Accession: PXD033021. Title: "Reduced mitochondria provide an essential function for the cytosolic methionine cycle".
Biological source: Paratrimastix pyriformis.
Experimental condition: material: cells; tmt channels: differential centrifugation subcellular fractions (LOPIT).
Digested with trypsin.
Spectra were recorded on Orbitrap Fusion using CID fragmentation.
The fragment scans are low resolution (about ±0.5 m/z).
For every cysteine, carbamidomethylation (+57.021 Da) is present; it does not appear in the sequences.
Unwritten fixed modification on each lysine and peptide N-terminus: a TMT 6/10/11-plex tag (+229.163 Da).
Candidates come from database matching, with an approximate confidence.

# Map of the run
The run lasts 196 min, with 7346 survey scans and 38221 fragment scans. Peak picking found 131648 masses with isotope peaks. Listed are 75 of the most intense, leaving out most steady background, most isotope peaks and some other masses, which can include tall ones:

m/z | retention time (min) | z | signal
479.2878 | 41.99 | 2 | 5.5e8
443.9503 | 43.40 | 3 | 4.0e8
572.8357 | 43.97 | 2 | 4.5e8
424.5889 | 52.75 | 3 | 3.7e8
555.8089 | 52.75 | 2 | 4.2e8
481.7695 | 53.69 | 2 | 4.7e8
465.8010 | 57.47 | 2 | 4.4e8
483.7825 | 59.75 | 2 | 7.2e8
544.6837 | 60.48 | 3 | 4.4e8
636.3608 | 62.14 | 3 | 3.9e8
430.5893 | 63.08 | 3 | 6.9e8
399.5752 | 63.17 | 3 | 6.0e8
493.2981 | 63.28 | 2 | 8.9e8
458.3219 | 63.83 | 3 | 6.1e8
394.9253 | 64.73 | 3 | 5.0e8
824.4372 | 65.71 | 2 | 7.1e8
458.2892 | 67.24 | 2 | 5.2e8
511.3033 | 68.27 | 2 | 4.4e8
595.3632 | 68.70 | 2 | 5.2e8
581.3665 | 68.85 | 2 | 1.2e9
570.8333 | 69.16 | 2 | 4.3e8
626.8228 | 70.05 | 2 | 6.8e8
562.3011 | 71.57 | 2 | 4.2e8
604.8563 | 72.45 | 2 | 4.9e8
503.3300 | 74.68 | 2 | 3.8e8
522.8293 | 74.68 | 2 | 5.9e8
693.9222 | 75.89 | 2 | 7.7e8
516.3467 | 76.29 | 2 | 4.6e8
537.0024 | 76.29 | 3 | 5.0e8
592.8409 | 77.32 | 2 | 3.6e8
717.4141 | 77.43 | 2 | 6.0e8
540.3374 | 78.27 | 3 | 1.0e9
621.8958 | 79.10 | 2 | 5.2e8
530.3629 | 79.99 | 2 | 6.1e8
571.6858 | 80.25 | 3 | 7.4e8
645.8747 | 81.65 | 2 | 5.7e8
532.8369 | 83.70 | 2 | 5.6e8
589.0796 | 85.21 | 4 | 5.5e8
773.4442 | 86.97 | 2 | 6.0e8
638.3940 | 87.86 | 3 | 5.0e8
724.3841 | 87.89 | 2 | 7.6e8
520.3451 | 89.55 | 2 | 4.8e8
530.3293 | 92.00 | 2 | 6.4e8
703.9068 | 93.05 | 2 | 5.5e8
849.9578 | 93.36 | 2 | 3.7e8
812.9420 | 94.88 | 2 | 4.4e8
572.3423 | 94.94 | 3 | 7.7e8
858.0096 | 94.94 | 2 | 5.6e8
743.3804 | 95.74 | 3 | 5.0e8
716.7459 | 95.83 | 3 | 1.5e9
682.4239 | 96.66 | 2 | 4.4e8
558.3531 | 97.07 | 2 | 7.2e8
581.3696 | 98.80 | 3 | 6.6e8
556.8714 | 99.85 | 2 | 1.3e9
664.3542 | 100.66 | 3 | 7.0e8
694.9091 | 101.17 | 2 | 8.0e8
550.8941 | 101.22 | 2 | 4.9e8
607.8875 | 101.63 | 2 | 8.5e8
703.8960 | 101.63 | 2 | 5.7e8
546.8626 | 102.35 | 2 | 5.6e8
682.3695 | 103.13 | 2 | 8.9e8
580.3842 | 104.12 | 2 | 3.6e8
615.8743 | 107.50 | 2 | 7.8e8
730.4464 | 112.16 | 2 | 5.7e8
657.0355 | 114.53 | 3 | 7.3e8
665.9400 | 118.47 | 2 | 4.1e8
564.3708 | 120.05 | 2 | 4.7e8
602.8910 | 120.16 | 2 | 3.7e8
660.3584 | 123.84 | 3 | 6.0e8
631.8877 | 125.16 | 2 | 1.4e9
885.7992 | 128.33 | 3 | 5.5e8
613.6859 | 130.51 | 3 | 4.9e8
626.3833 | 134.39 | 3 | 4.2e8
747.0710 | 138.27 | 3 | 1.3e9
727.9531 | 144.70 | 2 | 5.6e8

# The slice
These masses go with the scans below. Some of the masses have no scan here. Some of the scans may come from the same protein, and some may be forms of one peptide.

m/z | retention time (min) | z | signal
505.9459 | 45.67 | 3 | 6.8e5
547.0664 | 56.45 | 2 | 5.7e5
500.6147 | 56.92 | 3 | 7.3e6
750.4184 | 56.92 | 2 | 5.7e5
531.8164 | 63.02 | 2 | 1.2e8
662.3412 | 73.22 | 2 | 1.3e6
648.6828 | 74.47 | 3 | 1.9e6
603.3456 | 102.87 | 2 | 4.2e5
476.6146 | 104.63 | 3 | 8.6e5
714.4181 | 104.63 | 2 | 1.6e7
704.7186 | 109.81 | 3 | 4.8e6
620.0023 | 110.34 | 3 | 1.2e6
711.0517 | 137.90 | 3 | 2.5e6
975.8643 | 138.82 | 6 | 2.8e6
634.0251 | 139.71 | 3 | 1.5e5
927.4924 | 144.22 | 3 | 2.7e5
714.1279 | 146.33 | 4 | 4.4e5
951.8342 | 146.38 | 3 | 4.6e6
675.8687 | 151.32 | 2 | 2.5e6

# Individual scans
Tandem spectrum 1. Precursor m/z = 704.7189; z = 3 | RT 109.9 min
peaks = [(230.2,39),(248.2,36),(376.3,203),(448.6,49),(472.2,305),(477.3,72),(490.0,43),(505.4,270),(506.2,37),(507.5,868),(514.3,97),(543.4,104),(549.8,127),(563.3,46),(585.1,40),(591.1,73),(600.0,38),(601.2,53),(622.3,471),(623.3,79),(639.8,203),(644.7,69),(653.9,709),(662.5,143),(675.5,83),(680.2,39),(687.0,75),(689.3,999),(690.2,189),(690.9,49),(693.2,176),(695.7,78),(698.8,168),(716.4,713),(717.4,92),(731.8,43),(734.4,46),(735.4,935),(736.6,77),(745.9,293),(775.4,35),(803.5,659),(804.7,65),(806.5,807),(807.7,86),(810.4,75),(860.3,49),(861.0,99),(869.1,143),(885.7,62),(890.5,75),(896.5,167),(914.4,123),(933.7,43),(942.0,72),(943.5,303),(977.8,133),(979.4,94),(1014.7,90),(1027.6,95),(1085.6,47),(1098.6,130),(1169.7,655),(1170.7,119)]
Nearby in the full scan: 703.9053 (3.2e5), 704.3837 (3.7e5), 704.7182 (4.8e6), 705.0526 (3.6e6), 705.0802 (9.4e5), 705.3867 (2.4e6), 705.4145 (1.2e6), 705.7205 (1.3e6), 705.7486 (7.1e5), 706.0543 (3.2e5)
Match: LEEDPTLAAHALDMK
Confidence: confident
Identified fragments: 689.3 (b11²⁺) | 735.4 (y4) | 507.5 (y7²⁺ or y2) | 806.5 (y5) | 716.4 (b4) | 653.9 (b10²⁺) | 803.5 (b13²⁺) | 1169.7 (b9) | 622.3 (y3) | 472.2 (b2) | 943.5 (y6) | 745.9 (b12²⁺) | 505.4 (b7-H2O²⁺) | 376.3 (y1) | 896.5 (b6-H2O) | 869.1 (b14²⁺) | 1098.6 (b8) | 549.8 (b8²⁺) | 914.4 (b6) | 1170.7 (b9+i) | 543.4 (y8²⁺) | 514.3 (b7²⁺) | 1027.6 (b7) | 623.3 (y3+i) | 736.6 (y4+i) | 885.7 (y14²⁺) | 601.2 (b3) | 1085.6 (y8) | 600.0 (y9²⁺)

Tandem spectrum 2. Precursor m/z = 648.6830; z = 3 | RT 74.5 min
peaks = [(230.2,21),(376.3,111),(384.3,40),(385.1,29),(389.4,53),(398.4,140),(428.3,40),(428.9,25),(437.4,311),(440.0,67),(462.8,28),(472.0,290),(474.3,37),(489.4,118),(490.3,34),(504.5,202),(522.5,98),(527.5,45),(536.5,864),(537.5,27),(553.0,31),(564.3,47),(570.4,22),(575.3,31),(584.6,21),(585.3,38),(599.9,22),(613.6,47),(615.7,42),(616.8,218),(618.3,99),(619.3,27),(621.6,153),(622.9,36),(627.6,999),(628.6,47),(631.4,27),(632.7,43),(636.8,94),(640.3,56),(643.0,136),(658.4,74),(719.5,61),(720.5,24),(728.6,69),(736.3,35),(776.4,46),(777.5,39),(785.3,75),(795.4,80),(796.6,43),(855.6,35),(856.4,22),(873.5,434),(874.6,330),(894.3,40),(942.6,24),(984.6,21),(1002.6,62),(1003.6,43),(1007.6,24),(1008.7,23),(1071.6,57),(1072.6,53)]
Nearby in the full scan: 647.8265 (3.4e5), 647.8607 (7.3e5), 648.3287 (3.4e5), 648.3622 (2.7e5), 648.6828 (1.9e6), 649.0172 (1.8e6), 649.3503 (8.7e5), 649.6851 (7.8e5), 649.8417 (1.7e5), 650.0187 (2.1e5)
Match: MLPSHM(+15.99)EPGTELK
Confidence: confident
Identified fragments: 536.5 (b7²⁺) | 873.5 (y6) | 437.4 (y6²⁺) | 472.0 (b6²⁺) | 398.4 (b5²⁺) | 643.0 (precursor-H2O³⁺) | 489.4 (y2) | 376.3 (y1) | 618.3 (y3) | 795.4 (b5) | 658.4 (b4) | 1002.6 (y7) | 719.5 (y4) | 1071.6 (b7) | 1003.6 (y7+i) | 796.6 (b5+i) | 474.3 (b2) | 855.6 (y6-H2O) | 490.3 (y2+i) | 575.3 (y8²⁺) | 619.3 (y3+i) | 720.5 (y4+i) | 942.6 (b6) | 856.4 (y6-H2O+i)

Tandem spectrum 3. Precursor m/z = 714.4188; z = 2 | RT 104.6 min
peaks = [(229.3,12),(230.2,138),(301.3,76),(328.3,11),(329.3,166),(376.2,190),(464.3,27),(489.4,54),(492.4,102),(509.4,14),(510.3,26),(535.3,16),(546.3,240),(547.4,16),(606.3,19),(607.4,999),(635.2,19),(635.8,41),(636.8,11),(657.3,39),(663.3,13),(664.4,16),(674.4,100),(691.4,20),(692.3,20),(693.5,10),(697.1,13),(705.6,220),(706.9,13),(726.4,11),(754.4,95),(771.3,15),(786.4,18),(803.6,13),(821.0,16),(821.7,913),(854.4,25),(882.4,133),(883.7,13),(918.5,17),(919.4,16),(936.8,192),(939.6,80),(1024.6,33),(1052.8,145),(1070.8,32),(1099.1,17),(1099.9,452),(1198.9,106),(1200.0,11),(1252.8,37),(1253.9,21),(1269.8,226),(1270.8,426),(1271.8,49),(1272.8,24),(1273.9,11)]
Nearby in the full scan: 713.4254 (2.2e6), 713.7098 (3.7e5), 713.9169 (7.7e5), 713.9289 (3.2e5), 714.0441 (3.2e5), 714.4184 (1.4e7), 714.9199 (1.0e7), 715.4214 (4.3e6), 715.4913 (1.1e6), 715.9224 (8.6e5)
Match: VYDFQGLK
Confidence: confident
Identified fragments: 607.4 (b3) | 821.7 (y5) | 1099.9 (y7) | 546.3 (y3) | 705.6 (precursor-H2O²⁺) | 936.8 (y6) | 376.2 (y1) | 329.3 (b1) | 1052.8 (b7) | 882.4 (b5) | 492.4 (b2) | 674.4 (y4) | 754.4 (b4) | 939.6 (b6) | 301.3 (a1) | 489.4 (y2) | 657.3 (y4-NH3) | 1024.6 (a7) | 464.3 (a2) | 854.4 (a5) | 547.4 (y3+i)

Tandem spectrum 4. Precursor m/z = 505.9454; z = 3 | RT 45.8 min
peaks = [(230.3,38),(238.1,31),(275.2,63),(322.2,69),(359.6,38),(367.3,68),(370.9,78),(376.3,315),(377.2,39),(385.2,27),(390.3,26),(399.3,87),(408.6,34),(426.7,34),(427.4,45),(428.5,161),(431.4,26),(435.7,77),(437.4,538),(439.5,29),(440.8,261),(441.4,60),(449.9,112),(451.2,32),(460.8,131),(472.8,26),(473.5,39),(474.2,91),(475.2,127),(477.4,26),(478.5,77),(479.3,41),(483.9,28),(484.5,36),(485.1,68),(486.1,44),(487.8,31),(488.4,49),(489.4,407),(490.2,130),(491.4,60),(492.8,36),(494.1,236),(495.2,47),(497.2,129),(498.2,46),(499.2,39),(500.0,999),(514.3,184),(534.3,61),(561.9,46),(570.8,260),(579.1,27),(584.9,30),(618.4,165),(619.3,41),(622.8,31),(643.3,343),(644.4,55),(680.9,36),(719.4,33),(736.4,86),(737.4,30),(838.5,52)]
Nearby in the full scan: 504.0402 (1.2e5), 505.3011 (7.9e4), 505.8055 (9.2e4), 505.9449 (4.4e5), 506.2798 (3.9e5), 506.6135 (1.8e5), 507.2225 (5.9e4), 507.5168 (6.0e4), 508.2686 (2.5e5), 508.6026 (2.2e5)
Relative to scan 2, this peptide measures about 428.21 Da lighter. Shared peaks include that scan's y1, y2, y3, y4 and y6²⁺. Shifted by that mass: scan 2's b5 to 367.3 (b1 here), b7 to 643.3 (b3 here).
Match: HM(+15.99)EPGTELK
Confidence: confident
Identified fragments: 500.0 (precursor-H2O³⁺) | 437.4 (y6²⁺) | 489.4 (y2) | 643.3 (b3) | 376.3 (y1) | 440.8 (b6-H2O²⁺) | 570.8 (b8²⁺) | 514.3 (b2 or b7²⁺) | 618.4 (y3) | 428.5 (y6-H2O²⁺) | 490.2 (y2+i) | 449.9 (b6²⁺) | 399.3 (b5²⁺) | 367.3 (b1) | 644.4 (b3+i) | 619.3 (y3+i) | 377.2 (y1+i) | 719.4 (y4)

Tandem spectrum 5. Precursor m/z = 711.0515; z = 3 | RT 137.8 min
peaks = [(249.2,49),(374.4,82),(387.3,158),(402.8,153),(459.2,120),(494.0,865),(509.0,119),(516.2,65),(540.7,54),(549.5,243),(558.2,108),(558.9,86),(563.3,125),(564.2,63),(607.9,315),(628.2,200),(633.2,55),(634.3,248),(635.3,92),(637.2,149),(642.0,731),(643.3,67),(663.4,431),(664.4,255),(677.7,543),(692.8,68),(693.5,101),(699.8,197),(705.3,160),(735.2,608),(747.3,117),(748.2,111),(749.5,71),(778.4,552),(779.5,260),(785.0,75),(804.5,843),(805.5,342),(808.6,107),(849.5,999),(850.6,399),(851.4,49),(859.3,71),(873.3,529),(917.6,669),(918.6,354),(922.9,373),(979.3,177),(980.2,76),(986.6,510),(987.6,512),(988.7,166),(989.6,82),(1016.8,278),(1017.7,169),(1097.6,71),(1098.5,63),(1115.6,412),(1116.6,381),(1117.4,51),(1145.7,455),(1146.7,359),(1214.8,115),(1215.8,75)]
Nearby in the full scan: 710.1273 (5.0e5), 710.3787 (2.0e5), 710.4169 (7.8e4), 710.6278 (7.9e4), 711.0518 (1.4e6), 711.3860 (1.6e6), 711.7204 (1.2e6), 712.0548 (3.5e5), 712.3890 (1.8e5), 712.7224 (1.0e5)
Match: GFEALGLVEHADFEVLR
Confidence: confident
Identified fragments: 849.5 (y7) | 494.0 (y8²⁺) | 804.5 (b6) | 642.0 (b10²⁺) | 917.6 (b7) | 735.2 (b12²⁺) | 778.4 (y6) | 677.7 (b11²⁺) | 873.3 (b14²⁺) | 986.6 (y8) | 1145.7 (b9) | 663.4 (y5) | 1115.6 (y9) | 850.6 (y7+i) | 922.9 (y16²⁺ or b15²⁺) | 1146.7 (b9+i) | 918.6 (b7+i) | 805.5 (b6+i) | 607.9 (y10²⁺) | 1016.8 (b8) | 779.5 (y6+i) | 634.3 (b4) | 549.5 (y9-H2O²⁺) | 979.3 (b16²⁺) | 1017.7 (b8+i) | 705.3 (precursor-H2O³⁺) | 387.3 (y3) | 402.8 (b6²⁺) | 563.3 (b3) | 509.0 (b8²⁺) | 747.3 (b5) | 1214.8 (y10) | 558.2 (y9²⁺) | 808.6 (b13²⁺) | 635.3 (b4+i) | 374.4 (b5²⁺) | 785.0 (y14²⁺) | 1215.8 (y10+i) | 1097.6 (y9-H2O) | 516.2 (y4) | 564.2 (b3+i)

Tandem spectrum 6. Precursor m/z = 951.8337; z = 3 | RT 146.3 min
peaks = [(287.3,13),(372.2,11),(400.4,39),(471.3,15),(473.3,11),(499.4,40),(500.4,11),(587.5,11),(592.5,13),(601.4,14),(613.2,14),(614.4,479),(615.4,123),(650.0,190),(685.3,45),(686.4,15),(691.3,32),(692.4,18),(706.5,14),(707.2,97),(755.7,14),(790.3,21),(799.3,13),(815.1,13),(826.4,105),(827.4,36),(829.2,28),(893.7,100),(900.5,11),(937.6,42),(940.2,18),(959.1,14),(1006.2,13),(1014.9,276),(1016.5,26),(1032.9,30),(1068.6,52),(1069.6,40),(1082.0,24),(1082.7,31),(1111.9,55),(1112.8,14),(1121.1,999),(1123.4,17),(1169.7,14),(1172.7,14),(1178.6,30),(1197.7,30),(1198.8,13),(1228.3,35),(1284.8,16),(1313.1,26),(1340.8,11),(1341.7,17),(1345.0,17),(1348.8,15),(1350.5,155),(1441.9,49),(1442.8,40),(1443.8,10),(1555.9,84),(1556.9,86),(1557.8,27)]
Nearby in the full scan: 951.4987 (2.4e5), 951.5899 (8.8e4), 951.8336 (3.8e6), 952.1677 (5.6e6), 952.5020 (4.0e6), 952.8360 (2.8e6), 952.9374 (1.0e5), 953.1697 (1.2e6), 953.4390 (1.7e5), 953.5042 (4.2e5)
Match: GLVDPDKDNPFEMFVSSTQIR
Confidence: confident
Identified fragments: 1121.1 (y17²⁺) | 614.4 (b4) | 1014.9 (y15²⁺) | 650.0 (b8²⁺) | 615.4 (b4+i) | 826.4 (b6) | 893.7 (b12²⁺) | 707.2 (b9²⁺) | 1556.9 (y13+i) | 1555.9 (y13) | 1068.6 (y9) | 1441.9 (y12) | 937.6 (y8) | 1442.8 (y12+i) | 1069.6 (y9+i) | 400.4 (b2) | 827.4 (b6+i) | 691.3 (y6) | 1032.9 (b14²⁺) | 1197.7 (y10) | 829.2 (b11²⁺) | 1082.0 (b15²⁺) | 692.4 (y6+i) | 1198.8 (y10+i)

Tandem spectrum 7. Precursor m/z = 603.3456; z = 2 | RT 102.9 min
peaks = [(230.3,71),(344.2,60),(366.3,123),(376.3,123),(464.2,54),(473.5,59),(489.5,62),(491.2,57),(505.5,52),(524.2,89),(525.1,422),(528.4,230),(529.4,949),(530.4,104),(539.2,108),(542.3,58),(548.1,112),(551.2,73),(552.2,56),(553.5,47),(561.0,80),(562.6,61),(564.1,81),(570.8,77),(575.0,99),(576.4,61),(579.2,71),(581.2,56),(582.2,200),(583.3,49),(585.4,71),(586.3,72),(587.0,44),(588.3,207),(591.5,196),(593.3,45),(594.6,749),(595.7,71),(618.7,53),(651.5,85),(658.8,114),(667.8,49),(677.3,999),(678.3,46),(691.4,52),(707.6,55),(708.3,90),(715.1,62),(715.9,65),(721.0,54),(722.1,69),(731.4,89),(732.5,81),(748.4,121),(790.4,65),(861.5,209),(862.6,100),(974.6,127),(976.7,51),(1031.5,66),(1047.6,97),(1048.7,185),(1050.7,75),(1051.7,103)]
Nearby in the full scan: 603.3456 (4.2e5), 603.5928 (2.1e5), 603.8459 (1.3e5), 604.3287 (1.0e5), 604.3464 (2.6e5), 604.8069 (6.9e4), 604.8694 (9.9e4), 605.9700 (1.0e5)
Match: NFADALIGR
Confidence: confident
Identified fragments: 677.3 (b4) | 529.4 (y5) | 594.6 (precursor-H2O²⁺) | 861.5 (b6) | 974.6 (b7) | 748.4 (b5) | 530.4 (y5+i) | 862.6 (y8) | 731.4 (b5-NH3) | 1031.5 (b8) | 344.2 (b1) | 491.2 (b2) | 678.3 (b4+i)

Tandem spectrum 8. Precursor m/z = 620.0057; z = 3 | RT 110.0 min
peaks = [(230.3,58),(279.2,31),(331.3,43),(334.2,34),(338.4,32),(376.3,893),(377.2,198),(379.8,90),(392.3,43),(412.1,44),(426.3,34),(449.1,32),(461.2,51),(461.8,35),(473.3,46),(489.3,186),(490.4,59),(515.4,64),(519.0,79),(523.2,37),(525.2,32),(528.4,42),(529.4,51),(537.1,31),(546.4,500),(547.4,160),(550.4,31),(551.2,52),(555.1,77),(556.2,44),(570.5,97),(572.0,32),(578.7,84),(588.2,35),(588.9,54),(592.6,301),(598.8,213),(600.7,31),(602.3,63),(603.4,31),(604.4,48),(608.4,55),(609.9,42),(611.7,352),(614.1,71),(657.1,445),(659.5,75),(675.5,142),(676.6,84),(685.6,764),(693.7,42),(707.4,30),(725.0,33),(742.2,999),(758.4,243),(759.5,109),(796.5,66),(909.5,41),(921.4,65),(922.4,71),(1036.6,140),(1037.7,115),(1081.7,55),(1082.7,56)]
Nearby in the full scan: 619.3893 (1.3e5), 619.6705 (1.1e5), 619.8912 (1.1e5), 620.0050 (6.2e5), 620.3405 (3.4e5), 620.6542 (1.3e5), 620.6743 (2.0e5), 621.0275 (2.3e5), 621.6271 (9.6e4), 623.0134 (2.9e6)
Relative to scan 3, this peptide measures about 430.17 Da heavier. Shared peaks include scan 3's y1, y2 and y3.
Match: EQTAVYDFQ(+0.98)GLK
Confidence: confident
Identified fragments: 742.2 (b11²⁺) | 376.3 (y1) | 685.6 (b10²⁺) | 546.4 (y3) | 657.1 (b9²⁺) | 592.6 (b8²⁺) | 758.4 (b5) | 377.2 (y1+i) | 489.3 (y2) | 547.4 (y3+i) | 675.5 (y4) | 1036.6 (b7) | 1037.7 (b7+i) | 759.5 (b5+i) | 570.5 (b3-H2O) | 379.8 (b5²⁺) | 659.5 (b4) | 490.4 (y2+i) | 529.4 (y3-NH3) | 331.3 (a1) | 528.4 (y3-H2O)

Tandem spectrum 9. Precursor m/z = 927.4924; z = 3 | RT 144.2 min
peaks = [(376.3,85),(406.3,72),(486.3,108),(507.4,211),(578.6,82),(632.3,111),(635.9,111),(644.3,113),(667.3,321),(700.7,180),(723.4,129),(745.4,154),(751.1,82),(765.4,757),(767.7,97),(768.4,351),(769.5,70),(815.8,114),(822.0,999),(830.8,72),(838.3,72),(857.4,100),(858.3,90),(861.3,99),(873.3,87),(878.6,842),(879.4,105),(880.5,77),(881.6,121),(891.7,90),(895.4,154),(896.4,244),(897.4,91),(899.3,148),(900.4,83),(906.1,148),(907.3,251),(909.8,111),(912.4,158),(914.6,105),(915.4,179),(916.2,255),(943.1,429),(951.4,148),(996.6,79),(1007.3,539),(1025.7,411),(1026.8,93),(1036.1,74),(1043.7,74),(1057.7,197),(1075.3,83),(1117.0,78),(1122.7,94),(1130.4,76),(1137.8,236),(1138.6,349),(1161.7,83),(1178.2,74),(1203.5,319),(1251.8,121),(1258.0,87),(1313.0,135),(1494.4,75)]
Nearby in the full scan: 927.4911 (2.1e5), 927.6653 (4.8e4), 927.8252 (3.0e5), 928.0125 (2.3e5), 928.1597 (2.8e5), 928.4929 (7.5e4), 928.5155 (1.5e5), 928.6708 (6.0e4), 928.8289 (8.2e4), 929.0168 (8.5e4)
Match: DREVTEQSLLELLEQTCMK
Confidence: confident
Identified fragments: 822.0 (b12²⁺) | 878.6 (b13²⁺) | 765.4 (b11²⁺) | 1007.3 (b15²⁺) | 943.1 (b14²⁺) | 1025.7 (y6) | 768.4 (y4) | 1138.6 (y7) | 667.3 (y3) | 1203.5 (b18²⁺) | 896.4 (y5) | 1137.8 (b17²⁺) | 507.4 (y2) | 1057.7 (b16²⁺) | 700.7 (b10²⁺) | 1251.8 (y8) | 644.3 (b9²⁺) | 897.4 (y5+i) | 376.3 (y1) | 769.5 (y4+i)

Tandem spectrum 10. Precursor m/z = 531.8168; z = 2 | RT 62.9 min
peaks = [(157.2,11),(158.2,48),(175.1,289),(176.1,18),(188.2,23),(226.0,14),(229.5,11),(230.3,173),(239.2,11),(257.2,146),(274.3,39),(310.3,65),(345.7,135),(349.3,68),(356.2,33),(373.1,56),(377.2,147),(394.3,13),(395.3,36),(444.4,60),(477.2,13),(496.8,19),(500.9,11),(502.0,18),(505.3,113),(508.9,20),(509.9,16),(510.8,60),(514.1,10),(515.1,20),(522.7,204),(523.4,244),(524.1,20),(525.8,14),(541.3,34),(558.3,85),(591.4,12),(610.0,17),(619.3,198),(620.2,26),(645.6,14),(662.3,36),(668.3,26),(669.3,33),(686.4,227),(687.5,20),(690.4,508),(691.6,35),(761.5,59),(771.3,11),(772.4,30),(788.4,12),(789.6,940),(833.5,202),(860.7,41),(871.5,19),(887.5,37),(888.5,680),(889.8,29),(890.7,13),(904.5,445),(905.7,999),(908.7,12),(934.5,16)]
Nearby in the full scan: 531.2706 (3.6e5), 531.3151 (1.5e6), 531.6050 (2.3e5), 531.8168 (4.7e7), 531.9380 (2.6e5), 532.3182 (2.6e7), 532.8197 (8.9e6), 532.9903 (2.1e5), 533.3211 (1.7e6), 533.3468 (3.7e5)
Match: FQNAVVR
Confidence: confident
Identified fragments: 789.6 (b5) | 888.5 (b6) | 690.4 (b4) | 175.1 (y1) | 686.4 (y6) | 522.7 (precursor-H2O²⁺) | 619.3 (b3) | 377.2 (b1) | 257.2 (y2-NH3) | 505.3 (b2) | 558.3 (y5) | 349.3 (a1) | 444.4 (y4) | 761.5 (a5) | 373.1 (y3) | 158.2 (y1-NH3) | 274.3 (y2) | 662.3 (a4) | 541.3 (y5-NH3) | 356.2 (y3-NH3) | 669.3 (y6-NH3) | 772.4 (b5-NH3) | 620.2 (b3+i) | 668.3 (y6-H2O) | 687.5 (y6+i)

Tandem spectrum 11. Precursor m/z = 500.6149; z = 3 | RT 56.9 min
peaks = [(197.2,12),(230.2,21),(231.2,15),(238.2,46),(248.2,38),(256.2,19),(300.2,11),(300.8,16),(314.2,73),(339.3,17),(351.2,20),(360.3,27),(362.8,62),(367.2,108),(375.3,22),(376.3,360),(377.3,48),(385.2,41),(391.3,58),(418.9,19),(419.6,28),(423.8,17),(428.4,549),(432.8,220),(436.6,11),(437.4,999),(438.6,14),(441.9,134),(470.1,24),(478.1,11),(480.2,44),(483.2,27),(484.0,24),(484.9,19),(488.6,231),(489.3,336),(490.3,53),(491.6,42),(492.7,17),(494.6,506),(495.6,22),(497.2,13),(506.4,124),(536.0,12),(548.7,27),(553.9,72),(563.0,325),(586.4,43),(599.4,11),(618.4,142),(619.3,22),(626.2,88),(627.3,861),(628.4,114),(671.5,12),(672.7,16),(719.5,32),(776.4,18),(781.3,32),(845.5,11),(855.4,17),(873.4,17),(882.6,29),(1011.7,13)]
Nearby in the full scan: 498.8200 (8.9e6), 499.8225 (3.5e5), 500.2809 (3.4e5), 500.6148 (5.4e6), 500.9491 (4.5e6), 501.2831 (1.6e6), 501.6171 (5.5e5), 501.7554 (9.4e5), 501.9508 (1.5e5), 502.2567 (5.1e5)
Against scan 4, this peptide measures about 15.99 Da lighter. The peaks in common include scan 4's b1, y1, y2, y3, y4 and y6²⁺. Moved by the same mass, divided by the ion's charge: that scan's b3 to 627.3, b5²⁺ to 391.3, b6²⁺ to 441.9, b8²⁺ to 563.0.
Match: HMEPGTELK
Confidence: confident
Identified fragments: 437.4 (y6²⁺) | 627.3 (b3) | 428.4 (y6-H2O²⁺) | 494.6 (precursor-H2O³⁺) | 376.3 (y1) | 489.3 (y2) | 563.0 (b8²⁺) | 432.8 (b6-H2O²⁺) | 618.4 (y3) | 441.9 (b6²⁺) | 506.4 (b7²⁺) | 628.4 (b3+i) | 367.2 (b1) | 314.2 (b3²⁺) | 553.9 (b8-H2O²⁺) | 362.8 (b4²⁺) | 391.3 (b5²⁺) | 490.3 (y2+i) | 377.3 (y1+i) | 480.2 (b2-H2O) | 781.3 (b5) | 719.5 (y4) | 360.3 (y4²⁺) | 619.3 (y3+i) | 776.4 (y5)

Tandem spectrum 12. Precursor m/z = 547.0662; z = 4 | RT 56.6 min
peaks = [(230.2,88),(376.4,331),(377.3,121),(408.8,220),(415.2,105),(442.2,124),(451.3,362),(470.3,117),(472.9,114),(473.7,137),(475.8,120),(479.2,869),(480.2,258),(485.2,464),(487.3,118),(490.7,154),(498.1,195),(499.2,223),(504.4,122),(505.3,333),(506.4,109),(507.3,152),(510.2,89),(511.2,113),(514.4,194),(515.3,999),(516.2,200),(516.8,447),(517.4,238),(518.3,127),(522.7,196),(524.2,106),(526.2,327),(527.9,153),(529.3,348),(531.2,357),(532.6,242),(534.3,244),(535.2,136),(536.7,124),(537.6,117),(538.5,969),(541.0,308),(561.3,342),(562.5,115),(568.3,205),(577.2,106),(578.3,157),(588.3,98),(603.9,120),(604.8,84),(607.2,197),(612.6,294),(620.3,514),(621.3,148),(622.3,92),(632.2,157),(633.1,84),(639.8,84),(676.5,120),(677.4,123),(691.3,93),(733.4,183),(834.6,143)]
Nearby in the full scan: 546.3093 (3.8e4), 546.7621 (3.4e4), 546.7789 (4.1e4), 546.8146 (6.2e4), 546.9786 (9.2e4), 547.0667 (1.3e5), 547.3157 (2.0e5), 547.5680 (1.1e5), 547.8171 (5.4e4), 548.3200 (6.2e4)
Match: unassigned

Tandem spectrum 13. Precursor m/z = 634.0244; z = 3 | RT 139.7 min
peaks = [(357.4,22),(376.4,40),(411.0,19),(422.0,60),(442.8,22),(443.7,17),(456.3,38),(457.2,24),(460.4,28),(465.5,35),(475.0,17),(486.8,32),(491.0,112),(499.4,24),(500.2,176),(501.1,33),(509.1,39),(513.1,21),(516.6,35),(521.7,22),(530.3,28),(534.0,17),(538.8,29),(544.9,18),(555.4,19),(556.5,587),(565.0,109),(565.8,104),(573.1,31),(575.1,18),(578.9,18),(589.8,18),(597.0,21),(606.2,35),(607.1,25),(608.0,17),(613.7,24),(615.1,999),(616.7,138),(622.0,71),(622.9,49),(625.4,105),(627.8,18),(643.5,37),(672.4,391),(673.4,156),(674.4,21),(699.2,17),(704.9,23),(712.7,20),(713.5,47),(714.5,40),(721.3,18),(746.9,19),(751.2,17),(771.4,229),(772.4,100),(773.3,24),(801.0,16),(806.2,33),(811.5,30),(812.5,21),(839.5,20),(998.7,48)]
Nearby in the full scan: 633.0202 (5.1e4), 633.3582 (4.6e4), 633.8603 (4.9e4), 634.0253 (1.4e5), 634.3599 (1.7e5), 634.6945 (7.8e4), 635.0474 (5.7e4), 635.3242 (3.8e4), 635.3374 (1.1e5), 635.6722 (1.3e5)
Match: SLALVESSLVGDPLDR
Confidence: confident
Identified fragments: 615.1 (b10²⁺) | 556.5 (b9-H2O²⁺) | 672.4 (y6) | 771.4 (y7) | 673.4 (y6+i) | 565.8 (b9²⁺) | 772.4 (y7+i) | 713.5 (b5) | 442.8 (y8²⁺)

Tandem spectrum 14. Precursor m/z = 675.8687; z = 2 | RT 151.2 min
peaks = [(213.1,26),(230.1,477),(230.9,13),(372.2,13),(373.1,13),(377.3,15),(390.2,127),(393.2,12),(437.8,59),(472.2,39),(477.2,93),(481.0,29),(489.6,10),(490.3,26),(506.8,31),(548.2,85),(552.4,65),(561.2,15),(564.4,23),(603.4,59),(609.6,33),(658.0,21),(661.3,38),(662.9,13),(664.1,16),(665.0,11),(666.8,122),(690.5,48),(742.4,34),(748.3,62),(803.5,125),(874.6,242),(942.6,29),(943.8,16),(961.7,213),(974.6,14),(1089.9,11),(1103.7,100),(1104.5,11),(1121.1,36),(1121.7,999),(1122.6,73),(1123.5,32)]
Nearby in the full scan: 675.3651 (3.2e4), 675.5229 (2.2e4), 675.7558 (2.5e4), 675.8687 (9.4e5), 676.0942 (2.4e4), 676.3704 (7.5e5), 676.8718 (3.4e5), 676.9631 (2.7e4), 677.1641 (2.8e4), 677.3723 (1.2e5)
Match: FLLSLASCPN
Confidence: confident
Identified fragments: 1121.7 (b8) | 230.1 (y2) | 874.6 (b6) | 961.7 (b7) | 390.2 (y3) | 803.5 (b5) | 666.8 (precursor-H2O²⁺) | 1103.7 (b8-H2O) | 477.2 (y4) | 548.2 (y5) | 1122.6 (b8+i) | 748.3 (y7) | 603.4 (b3) | 690.5 (b4) | 472.2 (b2-H2O) | 661.3 (y6) | 213.1 (y2-NH3) | 490.3 (b2) | 1104.5 (b8-H2O+i)

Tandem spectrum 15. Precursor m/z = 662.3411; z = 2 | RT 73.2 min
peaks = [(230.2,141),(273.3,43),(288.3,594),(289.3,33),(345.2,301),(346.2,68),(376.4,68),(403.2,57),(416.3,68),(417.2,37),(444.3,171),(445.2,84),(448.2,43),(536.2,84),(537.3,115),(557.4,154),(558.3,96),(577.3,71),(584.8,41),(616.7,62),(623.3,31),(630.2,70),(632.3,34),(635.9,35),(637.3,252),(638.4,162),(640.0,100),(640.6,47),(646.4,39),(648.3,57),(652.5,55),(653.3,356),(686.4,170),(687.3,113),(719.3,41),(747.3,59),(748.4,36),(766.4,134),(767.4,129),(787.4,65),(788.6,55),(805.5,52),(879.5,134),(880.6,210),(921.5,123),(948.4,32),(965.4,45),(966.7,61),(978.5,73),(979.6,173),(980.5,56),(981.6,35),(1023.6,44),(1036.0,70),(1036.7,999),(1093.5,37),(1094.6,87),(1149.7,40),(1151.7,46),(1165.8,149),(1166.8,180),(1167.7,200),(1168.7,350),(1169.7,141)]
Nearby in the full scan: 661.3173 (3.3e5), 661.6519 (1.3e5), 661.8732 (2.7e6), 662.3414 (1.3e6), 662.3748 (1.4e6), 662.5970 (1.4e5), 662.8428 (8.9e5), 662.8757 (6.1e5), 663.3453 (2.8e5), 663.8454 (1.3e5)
Match: AFEAASDDIR
Confidence: confident
Identified fragments: 1036.7 (b8) | 288.3 (y2) | 653.3 (precursor-H2O²⁺) | 921.5 (b7) | 577.3 (b3) | 747.3 (y7) | 648.3 (b4) | 403.2 (y3) | 1023.6 (y9) | 448.2 (b2) | 273.3 (a1) | 719.3 (b5) | 1149.7 (b9) | 748.4 (y7+i)

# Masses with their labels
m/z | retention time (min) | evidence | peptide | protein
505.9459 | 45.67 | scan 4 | HM(+15.99)EPGTELK | Aminomethyltransferase (A0ABQ8U2Y0)
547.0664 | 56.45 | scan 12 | unknown | -
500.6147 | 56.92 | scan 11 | HMEPGTELK | Aminomethyltransferase (A0ABQ8U2Y0)
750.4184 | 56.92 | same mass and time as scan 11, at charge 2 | HMEPGTELK | Aminomethyltransferase (A0ABQ8U2Y0)
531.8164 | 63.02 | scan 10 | FQNAVVR | Aminomethyltransferase (A0ABQ8U2Y0)
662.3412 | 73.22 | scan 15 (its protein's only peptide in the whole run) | AFEAASDDIR | U-box domain-containing protein (A0ABQ8USN4) (rests on one peptide)
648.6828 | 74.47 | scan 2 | MLPSHM(+15.99)EPGTELK | Aminomethyltransferase (A0ABQ8U2Y0)
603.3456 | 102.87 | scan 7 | NFADALIGR | Ion-transporting P-type ATPase (A0ABQ8UL26)
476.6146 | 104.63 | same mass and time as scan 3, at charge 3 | VYDFQGLK | Aminomethyltransferase (A0ABQ8U2Y0)
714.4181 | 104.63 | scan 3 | VYDFQGLK | Aminomethyltransferase (A0ABQ8U2Y0)
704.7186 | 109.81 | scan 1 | LEEDPTLAAHALDMK | Ion-transporting P-type ATPase (A0ABQ8UL26)
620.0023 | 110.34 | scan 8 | EQTAVYDFQ(+0.98)GLK | Aminomethyltransferase (A0ABQ8U2Y0)
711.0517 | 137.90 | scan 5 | GFEALGLVEHADFEVLR | RNA cytidine acetyltransferase (A0ABQ8UW18)
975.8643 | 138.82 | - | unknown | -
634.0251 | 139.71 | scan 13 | SLALVESSLVGDPLDR | Ion-transporting P-type ATPase (A0ABQ8UL26)
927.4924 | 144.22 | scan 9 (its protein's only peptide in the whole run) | DREVTEQSLLELLEQTCMK | IQ calmodulin-binding motif protein (A0ABQ8UPU4) (rests on one peptide)
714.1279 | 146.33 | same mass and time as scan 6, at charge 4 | GLVDPDKDNPFEMFVSSTQIR | RNA cytidine acetyltransferase (A0ABQ8UW18)
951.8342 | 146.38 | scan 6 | GLVDPDKDNPFEMFVSSTQIR | RNA cytidine acetyltransferase (A0ABQ8UW18)
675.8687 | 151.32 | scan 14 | FLLSLASCPN | RNA cytidine acetyltransferase (A0ABQ8UW18)

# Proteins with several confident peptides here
- Scans 1, 7 and 13: 3 peptides of Ion-transporting P-type ATPase (PAPYR_4941, A0ABQ8UL26). These scans cover residues 337-351, 547-562 and 2532-2540 of its 3622 residues.
- Scans 2, 3, 4, 8, 10 and 11: 5 peptides of Aminomethyltransferase (PAPYR_11848, A0ABQ8U2Y0). These scans cover residues 375-386, 409-421 and 428-434 of its 459 residues.
- Scans 5, 6 and 14: 3 peptides of RNA cytidine acetyltransferase (PAPYR_794, A0ABQ8UW18). These scans cover residues 19-39, 141-150 and 320-336 of its 647 residues.